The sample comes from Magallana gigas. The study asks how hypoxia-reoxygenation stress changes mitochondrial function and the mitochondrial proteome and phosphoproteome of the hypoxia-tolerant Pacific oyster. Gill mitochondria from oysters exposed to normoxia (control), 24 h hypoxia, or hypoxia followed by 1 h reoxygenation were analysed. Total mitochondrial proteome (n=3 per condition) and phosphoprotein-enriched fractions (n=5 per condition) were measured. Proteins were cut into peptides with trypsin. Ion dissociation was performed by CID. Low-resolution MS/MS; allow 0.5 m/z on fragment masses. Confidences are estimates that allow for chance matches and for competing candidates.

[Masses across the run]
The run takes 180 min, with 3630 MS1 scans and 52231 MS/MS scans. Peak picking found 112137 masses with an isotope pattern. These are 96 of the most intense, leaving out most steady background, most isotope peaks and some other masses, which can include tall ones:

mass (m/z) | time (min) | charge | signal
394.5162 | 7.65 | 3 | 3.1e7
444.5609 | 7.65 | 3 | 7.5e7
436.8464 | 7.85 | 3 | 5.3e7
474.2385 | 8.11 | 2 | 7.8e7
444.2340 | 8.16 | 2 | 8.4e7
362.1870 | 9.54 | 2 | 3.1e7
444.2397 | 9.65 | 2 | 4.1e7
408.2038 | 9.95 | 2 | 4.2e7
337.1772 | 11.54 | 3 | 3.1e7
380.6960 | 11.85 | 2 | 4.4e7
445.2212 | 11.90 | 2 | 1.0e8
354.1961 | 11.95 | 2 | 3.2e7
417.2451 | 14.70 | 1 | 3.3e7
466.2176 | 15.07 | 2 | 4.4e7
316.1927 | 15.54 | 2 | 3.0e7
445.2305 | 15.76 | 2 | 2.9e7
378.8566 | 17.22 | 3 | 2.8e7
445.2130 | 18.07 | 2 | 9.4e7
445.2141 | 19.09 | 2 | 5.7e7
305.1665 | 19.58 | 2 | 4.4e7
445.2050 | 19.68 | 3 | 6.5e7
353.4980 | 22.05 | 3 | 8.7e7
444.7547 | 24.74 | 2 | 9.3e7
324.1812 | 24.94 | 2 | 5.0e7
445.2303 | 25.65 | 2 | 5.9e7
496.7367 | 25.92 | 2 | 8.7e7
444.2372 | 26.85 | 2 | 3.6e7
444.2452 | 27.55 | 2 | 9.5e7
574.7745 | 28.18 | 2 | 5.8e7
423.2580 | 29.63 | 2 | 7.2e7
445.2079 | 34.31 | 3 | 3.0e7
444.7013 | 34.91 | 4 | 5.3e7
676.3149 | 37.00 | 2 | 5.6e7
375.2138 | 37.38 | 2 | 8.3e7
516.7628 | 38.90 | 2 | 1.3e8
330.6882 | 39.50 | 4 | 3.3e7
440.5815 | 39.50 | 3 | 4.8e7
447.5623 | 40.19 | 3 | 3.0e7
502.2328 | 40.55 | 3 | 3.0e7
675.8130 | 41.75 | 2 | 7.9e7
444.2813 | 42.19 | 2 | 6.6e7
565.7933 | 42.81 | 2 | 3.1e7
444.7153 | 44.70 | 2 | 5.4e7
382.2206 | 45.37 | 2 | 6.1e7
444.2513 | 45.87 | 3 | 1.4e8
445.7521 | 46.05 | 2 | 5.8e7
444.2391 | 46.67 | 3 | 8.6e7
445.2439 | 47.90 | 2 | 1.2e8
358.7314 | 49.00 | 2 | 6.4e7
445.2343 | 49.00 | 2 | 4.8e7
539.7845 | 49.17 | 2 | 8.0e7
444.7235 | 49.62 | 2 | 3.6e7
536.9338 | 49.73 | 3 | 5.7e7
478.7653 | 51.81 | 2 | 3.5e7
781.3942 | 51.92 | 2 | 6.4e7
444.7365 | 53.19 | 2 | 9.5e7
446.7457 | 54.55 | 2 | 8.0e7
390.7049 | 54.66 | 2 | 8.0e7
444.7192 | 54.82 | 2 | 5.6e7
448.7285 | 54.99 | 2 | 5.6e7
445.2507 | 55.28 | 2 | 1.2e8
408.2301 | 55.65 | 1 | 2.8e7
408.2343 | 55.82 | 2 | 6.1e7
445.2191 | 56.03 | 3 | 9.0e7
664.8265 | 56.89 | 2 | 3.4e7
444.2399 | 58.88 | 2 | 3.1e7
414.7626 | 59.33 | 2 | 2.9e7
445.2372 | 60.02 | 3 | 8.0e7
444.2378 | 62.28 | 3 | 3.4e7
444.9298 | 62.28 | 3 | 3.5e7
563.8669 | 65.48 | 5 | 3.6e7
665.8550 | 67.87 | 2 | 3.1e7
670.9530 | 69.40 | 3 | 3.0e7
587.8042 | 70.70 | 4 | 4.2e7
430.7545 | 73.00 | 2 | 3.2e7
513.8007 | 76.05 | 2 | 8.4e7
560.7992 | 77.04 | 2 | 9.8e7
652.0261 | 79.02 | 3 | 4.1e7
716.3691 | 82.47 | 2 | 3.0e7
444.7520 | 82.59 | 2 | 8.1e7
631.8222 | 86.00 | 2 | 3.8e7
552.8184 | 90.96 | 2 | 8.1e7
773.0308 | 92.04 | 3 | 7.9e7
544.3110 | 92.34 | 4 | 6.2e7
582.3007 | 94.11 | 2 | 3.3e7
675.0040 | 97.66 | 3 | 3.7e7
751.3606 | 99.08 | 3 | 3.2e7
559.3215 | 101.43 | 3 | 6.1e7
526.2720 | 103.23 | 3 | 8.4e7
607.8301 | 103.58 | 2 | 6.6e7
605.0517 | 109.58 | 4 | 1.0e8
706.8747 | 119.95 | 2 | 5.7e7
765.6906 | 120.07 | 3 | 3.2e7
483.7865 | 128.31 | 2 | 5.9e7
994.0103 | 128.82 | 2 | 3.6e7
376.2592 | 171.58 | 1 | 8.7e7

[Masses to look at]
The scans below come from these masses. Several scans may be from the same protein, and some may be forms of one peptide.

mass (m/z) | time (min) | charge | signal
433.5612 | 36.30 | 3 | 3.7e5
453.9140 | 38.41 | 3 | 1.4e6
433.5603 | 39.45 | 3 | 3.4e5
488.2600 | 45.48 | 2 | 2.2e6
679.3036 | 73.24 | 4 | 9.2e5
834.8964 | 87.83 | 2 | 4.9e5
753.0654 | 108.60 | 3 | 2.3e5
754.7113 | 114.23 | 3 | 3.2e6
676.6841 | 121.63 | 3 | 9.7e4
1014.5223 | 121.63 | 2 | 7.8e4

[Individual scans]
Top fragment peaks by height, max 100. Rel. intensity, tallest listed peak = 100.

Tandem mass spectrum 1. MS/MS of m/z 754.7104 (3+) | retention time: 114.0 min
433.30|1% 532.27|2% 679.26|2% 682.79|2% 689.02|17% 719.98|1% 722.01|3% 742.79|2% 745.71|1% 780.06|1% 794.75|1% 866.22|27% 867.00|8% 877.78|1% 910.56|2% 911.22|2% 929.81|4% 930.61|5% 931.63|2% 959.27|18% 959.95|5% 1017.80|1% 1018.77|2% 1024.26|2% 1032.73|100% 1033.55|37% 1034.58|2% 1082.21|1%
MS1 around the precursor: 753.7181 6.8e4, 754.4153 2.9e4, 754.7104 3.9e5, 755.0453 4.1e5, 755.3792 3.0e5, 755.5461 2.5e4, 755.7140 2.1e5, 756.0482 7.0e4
Fragment annotation: {"b5": 532.27, "b14(2+)": 679.26, "y19(3+)": 689.02, "y20(3+)": 722.01, "y16(2+)": 866.22, "y17(2+)": 930.61, "y18(2+)": 959.27, "y19(2+)": 1032.73}
Suggested sequence: VVFGEPIAASLGTDGTHYWNK
Probability: 90%
Protein: dihydropyrimidinase (A0A8W8MU82, Magallana gigas)

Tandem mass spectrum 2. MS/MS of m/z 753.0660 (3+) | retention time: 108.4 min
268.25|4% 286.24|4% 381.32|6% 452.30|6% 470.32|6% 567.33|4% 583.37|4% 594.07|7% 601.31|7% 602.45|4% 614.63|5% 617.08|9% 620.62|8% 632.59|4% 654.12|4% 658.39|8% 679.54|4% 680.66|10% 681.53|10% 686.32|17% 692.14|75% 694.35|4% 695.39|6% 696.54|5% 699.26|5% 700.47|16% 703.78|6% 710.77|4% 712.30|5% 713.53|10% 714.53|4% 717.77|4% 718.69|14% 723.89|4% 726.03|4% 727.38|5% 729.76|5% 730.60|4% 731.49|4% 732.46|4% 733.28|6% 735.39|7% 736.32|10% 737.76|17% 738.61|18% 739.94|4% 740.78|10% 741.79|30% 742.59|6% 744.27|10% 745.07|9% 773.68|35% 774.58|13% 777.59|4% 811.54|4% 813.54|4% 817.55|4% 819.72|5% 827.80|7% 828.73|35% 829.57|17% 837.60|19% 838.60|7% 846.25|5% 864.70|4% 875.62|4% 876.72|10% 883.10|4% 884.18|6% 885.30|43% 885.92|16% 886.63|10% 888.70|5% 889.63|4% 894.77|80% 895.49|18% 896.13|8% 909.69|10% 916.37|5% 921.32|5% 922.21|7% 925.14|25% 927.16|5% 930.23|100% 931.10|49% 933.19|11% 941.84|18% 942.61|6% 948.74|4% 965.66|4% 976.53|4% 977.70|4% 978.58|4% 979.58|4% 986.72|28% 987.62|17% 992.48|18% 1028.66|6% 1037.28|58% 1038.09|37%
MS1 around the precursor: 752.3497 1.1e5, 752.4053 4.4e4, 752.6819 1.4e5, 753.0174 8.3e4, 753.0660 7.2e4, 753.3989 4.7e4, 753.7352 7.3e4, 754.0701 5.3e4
Fragment annotation: {"b3": 286.24, "b5": 470.32, "y5": 601.31, "y17(3+)": 658.39, "y11(2+)": 680.66, "y18(3+)": 692.14, "y6": 700.47, "b7": 712.30, "y12(2+)": 737.76, "y13(2+)": 773.68, "y7": 813.54, "b15(2+) or y14-H2O(2+)": 828.73, "y14(2+)": 837.60, "y15(2+)": 894.77, "y16(2+)": 930.23, "y8": 976.53, "y17(2+)": 986.72, "y18(2+)": 1037.28}
Suggested sequence: AITIANQANC(pam)PLYIVHVMSK
Probability: 85%
Protein: dihydropyrimidinase (A0A8W8MU82, Magallana gigas)

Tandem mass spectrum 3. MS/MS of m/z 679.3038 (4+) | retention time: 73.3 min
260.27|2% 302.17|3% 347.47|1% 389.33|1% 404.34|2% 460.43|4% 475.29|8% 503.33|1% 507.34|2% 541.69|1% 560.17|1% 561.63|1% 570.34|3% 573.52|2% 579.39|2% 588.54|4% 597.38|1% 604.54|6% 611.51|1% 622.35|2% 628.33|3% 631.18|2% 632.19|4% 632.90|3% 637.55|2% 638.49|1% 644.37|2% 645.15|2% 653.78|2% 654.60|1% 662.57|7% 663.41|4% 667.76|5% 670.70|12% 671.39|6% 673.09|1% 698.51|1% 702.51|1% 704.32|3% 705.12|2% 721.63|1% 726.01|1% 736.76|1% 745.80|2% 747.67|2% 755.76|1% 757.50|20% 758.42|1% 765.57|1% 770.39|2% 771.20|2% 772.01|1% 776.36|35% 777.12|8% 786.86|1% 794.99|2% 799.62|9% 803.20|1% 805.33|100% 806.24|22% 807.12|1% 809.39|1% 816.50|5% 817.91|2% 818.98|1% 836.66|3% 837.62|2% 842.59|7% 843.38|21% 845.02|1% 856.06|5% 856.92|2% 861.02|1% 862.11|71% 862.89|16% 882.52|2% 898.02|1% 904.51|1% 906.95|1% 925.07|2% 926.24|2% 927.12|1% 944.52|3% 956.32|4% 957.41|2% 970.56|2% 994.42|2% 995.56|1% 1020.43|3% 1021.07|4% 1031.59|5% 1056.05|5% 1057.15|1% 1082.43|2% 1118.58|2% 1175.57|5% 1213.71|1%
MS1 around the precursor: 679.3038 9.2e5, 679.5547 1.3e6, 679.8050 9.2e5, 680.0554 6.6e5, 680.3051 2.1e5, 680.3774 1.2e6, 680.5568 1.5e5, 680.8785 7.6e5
Fragment annotation: {"b3": 302.17, "y3": 404.34, "y4": 475.29, "y19(3+)": 757.50, "y20(3+)": 776.36, "y21(3+)": 805.33, "y23(3+)": 862.11, "b18(2+)": 1020.43, "b19(2+)": 1056.05, "y10": 1175.57}
Suggested sequence: MGISGPEGHEMC(cam)RPE(me)EVEAEATQR
Probability: 30%
Other candidates: MGISGPEGHEMC(cam)RPEE(me)VEAEATQR 30%; MGISGPEGHEMC(cam)RPEEVE(me)AEATQR 15%; MGISGPEGHEMC(cam)R(me)PEEVEAEATQR 5%
Localization is not certain.
Protein: dihydropyrimidinase (A0A8W8MU82, Magallana gigas)

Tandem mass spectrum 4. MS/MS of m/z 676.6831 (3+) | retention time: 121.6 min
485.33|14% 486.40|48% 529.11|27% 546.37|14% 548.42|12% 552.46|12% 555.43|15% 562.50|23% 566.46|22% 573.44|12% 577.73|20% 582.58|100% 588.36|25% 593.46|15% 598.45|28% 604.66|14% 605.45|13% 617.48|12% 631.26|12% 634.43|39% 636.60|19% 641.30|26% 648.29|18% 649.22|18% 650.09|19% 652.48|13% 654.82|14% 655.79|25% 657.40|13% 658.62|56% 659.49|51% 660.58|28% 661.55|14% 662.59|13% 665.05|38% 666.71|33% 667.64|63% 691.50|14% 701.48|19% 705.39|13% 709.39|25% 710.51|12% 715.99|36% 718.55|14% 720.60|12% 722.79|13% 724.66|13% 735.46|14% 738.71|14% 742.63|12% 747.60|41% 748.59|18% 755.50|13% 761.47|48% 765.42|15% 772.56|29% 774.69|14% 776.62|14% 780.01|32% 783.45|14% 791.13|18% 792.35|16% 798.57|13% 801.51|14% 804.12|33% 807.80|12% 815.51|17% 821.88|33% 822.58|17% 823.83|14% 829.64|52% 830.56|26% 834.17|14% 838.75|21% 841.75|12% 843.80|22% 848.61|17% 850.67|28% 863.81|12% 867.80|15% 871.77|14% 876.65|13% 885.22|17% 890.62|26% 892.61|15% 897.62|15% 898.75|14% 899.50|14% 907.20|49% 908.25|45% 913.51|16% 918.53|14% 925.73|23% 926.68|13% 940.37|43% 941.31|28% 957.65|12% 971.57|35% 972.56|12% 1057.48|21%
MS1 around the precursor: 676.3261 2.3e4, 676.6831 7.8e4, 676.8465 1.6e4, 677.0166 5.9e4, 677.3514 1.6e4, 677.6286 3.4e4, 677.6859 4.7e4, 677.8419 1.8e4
Fragment annotation: {"y4": 485.33, "y8(2+)": 486.40, "y9(2+) or b6-H2O": 566.46, "y5": 598.45, "b12(2+)": 634.43, "b13(2+)": 715.99, "y6": 761.47, "b14(2+)": 772.56, "y13(2+)": 780.01, "b8": 783.45, "y14(2+)": 815.51, "b15(2+)": 821.88, "b16(2+)": 890.62, "b9": 897.62, "b17(2+)": 940.37, "y8": 971.57, "y8 isotope": 972.56, "b10": 1057.48}
Suggested sequence: AITIANQANC(cam)PLYIVHVM
Probability: 99%
Protein: dihydropyrimidinase (A0A8W8MU82, Magallana gigas)

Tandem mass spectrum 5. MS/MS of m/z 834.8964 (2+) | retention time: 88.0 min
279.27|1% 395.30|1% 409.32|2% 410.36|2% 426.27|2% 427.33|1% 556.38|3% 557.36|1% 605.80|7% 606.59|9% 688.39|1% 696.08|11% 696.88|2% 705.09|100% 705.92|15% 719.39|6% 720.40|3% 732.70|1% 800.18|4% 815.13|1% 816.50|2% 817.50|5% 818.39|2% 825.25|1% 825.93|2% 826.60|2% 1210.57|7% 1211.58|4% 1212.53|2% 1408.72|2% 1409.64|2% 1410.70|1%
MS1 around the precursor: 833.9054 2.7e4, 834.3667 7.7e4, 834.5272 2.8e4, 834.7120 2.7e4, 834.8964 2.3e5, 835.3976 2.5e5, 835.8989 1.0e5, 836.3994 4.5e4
Fragment annotation: nothing assigned
Suggested sequence: unidentified

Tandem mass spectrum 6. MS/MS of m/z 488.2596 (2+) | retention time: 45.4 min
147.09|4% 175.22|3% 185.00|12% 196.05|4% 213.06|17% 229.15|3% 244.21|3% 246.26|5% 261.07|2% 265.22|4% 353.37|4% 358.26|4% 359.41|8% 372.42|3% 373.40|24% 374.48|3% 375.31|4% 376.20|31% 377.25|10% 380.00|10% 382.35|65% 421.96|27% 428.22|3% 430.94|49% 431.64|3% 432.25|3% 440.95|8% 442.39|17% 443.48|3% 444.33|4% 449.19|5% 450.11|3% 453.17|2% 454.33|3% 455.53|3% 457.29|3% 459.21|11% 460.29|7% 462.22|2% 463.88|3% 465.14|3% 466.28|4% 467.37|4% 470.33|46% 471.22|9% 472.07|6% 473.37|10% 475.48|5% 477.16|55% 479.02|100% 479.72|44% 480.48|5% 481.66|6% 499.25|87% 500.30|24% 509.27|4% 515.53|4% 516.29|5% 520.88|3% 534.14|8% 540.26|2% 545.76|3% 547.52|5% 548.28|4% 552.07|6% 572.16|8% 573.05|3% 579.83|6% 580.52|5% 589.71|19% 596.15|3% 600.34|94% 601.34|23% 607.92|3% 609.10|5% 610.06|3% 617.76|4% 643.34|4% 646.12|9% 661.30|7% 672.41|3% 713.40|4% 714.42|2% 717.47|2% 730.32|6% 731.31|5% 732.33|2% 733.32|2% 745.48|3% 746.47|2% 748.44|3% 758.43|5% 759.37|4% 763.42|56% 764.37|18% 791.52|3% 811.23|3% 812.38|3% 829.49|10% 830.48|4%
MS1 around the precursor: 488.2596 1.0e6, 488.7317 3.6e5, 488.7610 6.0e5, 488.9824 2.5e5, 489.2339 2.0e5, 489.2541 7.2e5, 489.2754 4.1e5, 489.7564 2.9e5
Fragment annotation: {"y1": 147.09, "a2": 185.00, "b2": 213.06, "y2-NH3": 229.15, "y2": 246.26, "y7-H2O(2+)": 373.40, "b3": 376.20, "b3 isotope": 377.25, "y7(2+)": 382.35, "y8-H2O(2+)": 421.96, "y8(2+)": 430.94, "y4": 442.39, "y4 isotope": 443.48, "b4-H2O": 459.21, "b4": 477.16, "precursor-H2O(2+)": 479.02, "y5": 499.25, "y5 isotope": 500.30, "b5-H2O": 516.29, "b5": 534.14, "y6": 600.34, "y6 isotope": 601.34, "b7": 730.32, "y7": 763.42, "y7 isotope": 764.37, "b8": 829.49, "b8 isotope": 830.48}
Suggested sequence: DPYTGPVVK
Probability: 99%
Protein: dihydropyrimidinase (A0A8W8MU82, Magallana gigas)

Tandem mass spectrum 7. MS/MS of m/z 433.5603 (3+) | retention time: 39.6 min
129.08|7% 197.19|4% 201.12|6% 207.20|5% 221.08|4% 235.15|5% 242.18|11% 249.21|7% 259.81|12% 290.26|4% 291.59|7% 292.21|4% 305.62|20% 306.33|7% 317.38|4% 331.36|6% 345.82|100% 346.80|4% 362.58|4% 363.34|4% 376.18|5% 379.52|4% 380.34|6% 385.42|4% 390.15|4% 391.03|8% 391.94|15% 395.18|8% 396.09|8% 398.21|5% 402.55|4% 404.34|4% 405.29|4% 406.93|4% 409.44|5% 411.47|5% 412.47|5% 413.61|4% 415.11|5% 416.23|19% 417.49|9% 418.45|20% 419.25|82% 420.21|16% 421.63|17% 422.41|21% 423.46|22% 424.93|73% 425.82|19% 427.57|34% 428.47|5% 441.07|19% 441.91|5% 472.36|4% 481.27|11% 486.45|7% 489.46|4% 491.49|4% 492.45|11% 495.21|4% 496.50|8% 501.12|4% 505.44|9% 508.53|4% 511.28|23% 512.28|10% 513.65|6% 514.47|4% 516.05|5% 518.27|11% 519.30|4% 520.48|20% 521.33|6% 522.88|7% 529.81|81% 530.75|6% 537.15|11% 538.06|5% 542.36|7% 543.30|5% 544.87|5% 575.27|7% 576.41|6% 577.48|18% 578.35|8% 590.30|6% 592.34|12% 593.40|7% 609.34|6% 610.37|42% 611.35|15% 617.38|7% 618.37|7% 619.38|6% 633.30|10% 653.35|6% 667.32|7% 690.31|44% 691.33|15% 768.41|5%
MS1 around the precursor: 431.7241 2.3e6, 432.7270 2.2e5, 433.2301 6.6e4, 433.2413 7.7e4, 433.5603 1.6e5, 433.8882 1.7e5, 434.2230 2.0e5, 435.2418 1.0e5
Fragment annotation: {"b2": 242.18, "y4(2+)": 259.81, "y2": 290.26, "b6(2+)": 305.62, "y6(2+)": 345.82, "y7(2+)": 395.18, "y3": 419.25, "y3 isotope": 420.21, "precursor-H2O(3+)": 427.57, "b9(2+)": 441.07, "b10-H2O(2+)": 496.50, "b10(2+)": 505.44, "y4": 518.27, "y4 isotope": 519.30, "y5": 575.27, "b6": 609.34, "y6": 690.31, "y6 isotope": 691.33}
Suggested sequence: KIPNGVN(deam)GVEDR
Probability: 75%
Other candidates: KIPN(deam)GVNGVEDR 20%
Localization is not certain.
Protein: dihydropyrimidinase (A0A8W8MU82, Magallana gigas)

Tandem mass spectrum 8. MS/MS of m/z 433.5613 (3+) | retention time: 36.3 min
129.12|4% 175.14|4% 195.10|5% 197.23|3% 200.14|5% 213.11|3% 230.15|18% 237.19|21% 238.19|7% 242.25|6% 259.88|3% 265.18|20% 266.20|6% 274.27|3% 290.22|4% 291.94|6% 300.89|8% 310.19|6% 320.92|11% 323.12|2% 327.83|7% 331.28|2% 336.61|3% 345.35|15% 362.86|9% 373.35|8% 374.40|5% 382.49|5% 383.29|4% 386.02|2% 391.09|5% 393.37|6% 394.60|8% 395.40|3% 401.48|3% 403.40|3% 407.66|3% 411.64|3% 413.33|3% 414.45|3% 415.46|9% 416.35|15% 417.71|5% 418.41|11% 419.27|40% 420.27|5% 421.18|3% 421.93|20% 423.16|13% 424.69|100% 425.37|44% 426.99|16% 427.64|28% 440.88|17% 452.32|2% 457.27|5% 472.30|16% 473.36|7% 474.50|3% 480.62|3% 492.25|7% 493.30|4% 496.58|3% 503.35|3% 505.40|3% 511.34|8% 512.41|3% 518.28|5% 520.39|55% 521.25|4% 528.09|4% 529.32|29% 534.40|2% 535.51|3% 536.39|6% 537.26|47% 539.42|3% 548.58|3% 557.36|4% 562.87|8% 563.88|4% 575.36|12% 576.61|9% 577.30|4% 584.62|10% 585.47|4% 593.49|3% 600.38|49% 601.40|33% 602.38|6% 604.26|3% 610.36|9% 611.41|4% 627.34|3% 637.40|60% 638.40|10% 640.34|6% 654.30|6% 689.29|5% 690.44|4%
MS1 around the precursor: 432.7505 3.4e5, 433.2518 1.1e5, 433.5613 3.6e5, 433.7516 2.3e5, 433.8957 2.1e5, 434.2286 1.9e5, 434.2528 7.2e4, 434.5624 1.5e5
Fragment annotation: {"y1": 175.14, "b2": 242.25, "y2": 290.22, "y6(2+)": 345.35, "b7(2+)": 362.86, "y3": 419.27, "y3 isotope": 420.27, "precursor-H2O(3+)": 427.64, "b9(2+)": 440.88, "b5": 511.34, "b5 isotope": 512.41, "y4": 518.28, "y10(2+)": 529.32, "y5": 575.36, "b6": 610.36, "b6 isotope": 611.41, "y6": 689.29}
Suggested sequence: KIPN(deam)GVNGVEDR
Probability: 98%
Protein: dihydropyrimidinase (A0A8W8MU82, Magallana gigas)

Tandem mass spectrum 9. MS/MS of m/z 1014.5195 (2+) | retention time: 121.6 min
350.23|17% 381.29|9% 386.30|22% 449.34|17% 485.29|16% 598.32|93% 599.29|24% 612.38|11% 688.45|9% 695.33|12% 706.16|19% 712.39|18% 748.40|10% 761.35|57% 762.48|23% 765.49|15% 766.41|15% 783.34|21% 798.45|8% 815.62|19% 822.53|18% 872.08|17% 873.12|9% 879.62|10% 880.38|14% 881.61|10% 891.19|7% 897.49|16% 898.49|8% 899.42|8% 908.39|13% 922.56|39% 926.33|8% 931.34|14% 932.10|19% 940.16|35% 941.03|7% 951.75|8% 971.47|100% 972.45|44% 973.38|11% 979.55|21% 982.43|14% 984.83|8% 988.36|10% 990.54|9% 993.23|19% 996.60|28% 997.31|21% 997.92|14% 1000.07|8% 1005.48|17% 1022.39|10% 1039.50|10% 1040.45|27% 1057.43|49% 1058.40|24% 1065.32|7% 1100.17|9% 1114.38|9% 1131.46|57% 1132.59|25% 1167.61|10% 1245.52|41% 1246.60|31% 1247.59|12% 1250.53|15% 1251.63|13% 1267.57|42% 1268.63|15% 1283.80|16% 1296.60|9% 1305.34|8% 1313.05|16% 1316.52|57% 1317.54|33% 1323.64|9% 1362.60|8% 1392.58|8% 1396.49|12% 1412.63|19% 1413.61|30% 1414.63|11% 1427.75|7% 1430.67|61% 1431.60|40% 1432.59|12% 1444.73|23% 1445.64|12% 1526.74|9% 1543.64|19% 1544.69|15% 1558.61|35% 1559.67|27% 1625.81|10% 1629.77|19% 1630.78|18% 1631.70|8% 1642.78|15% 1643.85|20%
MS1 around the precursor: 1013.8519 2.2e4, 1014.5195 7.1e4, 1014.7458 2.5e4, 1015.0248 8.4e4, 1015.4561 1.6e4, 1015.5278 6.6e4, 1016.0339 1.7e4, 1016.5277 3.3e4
Same neutral mass as scan 4, at another charge and at about the same time. The peaks in common include scan 4's b8, b9, b10, b17(2+), y4, y5, y6 and y8.
Fragment annotation: {"y4": 485.29, "y5": 598.32, "y5 isotope": 599.29, "b7-NH3": 695.33, "b7": 712.39, "y6": 761.35, "y6 isotope": 762.48, "b8-NH3": 766.41, "b8": 783.34, "y15(2+)": 872.08, "b9-NH3": 880.38, "b9": 897.49, "b9 isotope": 898.49, "y16(2+)": 922.56, "b17(2+)": 940.16, "y8": 971.47, "y8 isotope": 972.45, "precursor-H2O(2+)": 1005.48, "b10-H2O": 1039.50, "b10-NH3": 1040.45, "b10": 1057.43, "b10 isotope": 1058.40, "y9": 1131.46, "y9 isotope": 1132.59, "y10": 1245.52, "y10 isotope": 1246.60, "b12-NH3": 1250.53, "b12-NH3 isotope": 1251.63, "b12": 1267.57, "b12 isotope": 1268.63, "y11": 1316.52, "y11 isotope": 1317.54, "b13-H2O": 1412.63, "b13-NH3": 1413.61, "b13-NH3 isotope": 1414.63, "y12-NH3": 1427.75, "b13": 1430.67, "b13 isotope": 1431.60, "y12": 1444.73, "y12 isotope": 1445.64, "b14-NH3": 1526.74, "b14": 1543.64, "b14 isotope": 1544.69, "y13": 1558.61, "y13 isotope": 1559.67, "b15-NH3": 1625.81, "y14": 1629.77, "y14 isotope": 1630.78, "b15": 1642.78}
Suggested sequence: AITIANQANC(cam)PLYIVHVM
Probability: 99%
Protein: dihydropyrimidinase (A0A8W8MU82, Magallana gigas)

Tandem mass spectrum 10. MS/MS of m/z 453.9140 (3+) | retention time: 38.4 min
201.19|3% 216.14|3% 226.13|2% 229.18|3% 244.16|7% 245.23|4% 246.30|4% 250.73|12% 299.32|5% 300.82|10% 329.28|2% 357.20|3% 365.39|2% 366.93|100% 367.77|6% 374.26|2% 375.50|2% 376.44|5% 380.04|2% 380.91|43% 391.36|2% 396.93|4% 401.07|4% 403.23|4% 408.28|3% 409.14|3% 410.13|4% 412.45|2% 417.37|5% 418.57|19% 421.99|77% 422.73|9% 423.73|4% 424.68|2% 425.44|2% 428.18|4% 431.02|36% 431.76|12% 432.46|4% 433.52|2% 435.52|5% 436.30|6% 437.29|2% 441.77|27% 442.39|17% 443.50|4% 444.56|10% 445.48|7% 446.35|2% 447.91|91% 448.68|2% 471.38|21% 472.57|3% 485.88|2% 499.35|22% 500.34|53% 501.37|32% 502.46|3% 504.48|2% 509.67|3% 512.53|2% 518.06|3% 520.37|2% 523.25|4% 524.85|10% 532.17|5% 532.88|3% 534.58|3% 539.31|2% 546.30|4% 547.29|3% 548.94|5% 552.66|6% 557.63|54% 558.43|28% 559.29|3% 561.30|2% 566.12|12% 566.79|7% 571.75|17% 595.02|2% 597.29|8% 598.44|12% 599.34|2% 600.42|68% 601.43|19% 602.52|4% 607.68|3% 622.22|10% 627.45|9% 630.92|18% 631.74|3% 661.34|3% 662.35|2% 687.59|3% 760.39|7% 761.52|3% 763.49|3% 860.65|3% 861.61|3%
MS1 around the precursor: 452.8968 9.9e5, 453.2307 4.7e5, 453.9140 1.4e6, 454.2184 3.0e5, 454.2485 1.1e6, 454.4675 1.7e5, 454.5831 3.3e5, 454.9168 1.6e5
Against scan 6, this peptide measures about 384.22 Da heavier. Shared peaks include that scan's y4, y5, y6, y7 and y8(2+). Moved by the same mass: that scan's b2 to 597.29 (b5 here), b3 to 760.39 (b6 here).
Fragment annotation: {"y6(2+)": 300.82, "b6(2+)": 380.91, "y8(2+)": 431.02, "y4": 442.39, "y4 isotope": 443.50, "precursor-H2O(3+)": 447.91, "y5": 499.35, "b4": 500.34, "b10(2+) or y10-H2O(2+)": 557.63, "b5": 597.29, "b11-H2O(2+)": 598.44, "y6": 600.42, "y6 isotope": 601.43, "y11(2+)": 630.92, "b6": 760.39, "b6 isotope": 761.52, "y7": 763.49, "y8": 860.65}
Suggested sequence: VERDPYTGPVVK
Probability: 99%
Protein: dihydropyrimidinase (A0A8W8MU82, Magallana gigas)

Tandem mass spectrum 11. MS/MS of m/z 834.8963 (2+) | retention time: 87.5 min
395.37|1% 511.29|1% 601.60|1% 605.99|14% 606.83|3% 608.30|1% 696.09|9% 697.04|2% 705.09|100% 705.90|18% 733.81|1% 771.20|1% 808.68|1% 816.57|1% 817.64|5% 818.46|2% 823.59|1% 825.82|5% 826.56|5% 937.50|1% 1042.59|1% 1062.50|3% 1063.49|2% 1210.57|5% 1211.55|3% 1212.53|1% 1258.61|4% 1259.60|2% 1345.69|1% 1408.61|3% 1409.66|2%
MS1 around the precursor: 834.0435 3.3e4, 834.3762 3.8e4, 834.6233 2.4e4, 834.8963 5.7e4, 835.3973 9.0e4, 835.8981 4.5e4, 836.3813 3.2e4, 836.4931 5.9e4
Fragment annotation: {"y3": 395.37, "y10(2+)": 605.99, "y12-H2O(2+)": 696.09, "y12(2+)": 705.09, "y10": 1210.57, "y10 isotope": 1211.55, "y12": 1408.61}
Suggested sequence: FIPTPC(pam)NAEMVYGR
Probability: 30%
Protein: dihydropyrimidinase (A0A8W8MU82, Magallana gigas), if the peptide is right

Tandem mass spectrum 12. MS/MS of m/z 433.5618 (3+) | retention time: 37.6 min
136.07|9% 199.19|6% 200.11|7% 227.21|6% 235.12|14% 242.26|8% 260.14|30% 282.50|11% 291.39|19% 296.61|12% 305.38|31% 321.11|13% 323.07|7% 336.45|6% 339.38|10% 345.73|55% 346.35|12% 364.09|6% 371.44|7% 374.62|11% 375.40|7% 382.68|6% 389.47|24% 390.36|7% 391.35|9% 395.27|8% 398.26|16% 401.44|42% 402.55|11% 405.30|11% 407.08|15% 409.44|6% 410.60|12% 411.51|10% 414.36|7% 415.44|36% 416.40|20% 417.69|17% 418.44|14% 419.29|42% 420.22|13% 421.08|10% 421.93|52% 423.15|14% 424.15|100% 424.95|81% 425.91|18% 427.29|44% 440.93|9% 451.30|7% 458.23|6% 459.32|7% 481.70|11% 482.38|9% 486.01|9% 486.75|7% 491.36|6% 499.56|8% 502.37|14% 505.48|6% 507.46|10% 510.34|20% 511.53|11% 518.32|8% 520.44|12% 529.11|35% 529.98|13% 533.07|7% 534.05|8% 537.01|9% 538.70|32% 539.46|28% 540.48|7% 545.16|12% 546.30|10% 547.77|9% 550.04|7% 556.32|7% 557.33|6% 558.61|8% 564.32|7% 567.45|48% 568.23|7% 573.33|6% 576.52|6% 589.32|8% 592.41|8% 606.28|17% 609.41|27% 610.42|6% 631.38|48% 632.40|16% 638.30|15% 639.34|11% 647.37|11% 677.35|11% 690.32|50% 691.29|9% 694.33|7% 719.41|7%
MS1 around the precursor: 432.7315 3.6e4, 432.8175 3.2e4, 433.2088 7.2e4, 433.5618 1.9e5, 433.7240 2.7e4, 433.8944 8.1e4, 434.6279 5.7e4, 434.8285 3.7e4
Same precursor as scan 8. A modification may sit on another residue here, which would move the fragments between the two sites. Recurring here: that scan's b2, b9(2+), y3, y4, y6(2+) and y10(2+).
Fragment annotation: {"b2": 242.26, "b6(2+)": 305.38, "b3": 339.38, "y6(2+)": 345.73, "b8(2+)": 391.35, "y7(2+)": 395.27, "y3": 419.29, "y3 isotope": 420.22, "y8(2+)": 424.15, "b9(2+)": 440.93, "b10(2+)": 505.48, "b5": 510.34, "y4": 518.32, "y10(2+)": 529.11, "b6": 609.41, "b6 isotope": 610.42, "y6": 690.32, "y6 isotope": 691.29}
Suggested sequence: KIPNGVN(deam)GVEDR
Probability: 95%
Protein: dihydropyrimidinase (A0A8W8MU82, Magallana gigas)

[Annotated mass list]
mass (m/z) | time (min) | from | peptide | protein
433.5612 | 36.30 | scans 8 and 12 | KIPN(deam)GVNGVEDR | dihydropyrimidinase (A0A8W8MU82)
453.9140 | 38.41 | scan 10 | VERDPYTGPVVK | dihydropyrimidinase (A0A8W8MU82)
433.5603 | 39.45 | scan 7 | KIPNGVN(deam)GVEDR (site uncertain) | dihydropyrimidinase (A0A8W8MU82)
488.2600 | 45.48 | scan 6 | DPYTGPVVK | dihydropyrimidinase (A0A8W8MU82)
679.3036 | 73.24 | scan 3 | MGISGPEGHEMC(cam)RPE(me)EVEAEATQR (site uncertain) | dihydropyrimidinase (A0A8W8MU82)
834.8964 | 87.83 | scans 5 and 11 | FIPTPC(pam)NAEMVYGR (only a guess) | dihydropyrimidinase (A0A8W8MU82), if the peptide is right
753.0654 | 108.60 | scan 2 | AITIANQANC(pam)PLYIVHVMSK | dihydropyrimidinase (A0A8W8MU82)
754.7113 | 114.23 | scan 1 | VVFGEPIAASLGTDGTHYWNK | dihydropyrimidinase (A0A8W8MU82)
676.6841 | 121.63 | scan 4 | AITIANQANC(cam)PLYIVHVM | dihydropyrimidinase (A0A8W8MU82)
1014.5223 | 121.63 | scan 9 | AITIANQANC(cam)PLYIVHVM | dihydropyrimidinase (A0A8W8MU82)

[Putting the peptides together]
- Scans 1, 2, 3, 4, 6, 7, 8, 9, 10 and 12: 7 peptides of dihydropyrimidinase (A0A8W8MU82, Magallana gigas). These scans cover residues 331-374, 389-409, 466-477 and 610-621 of its 695 residues. Scan 11 may belong here too.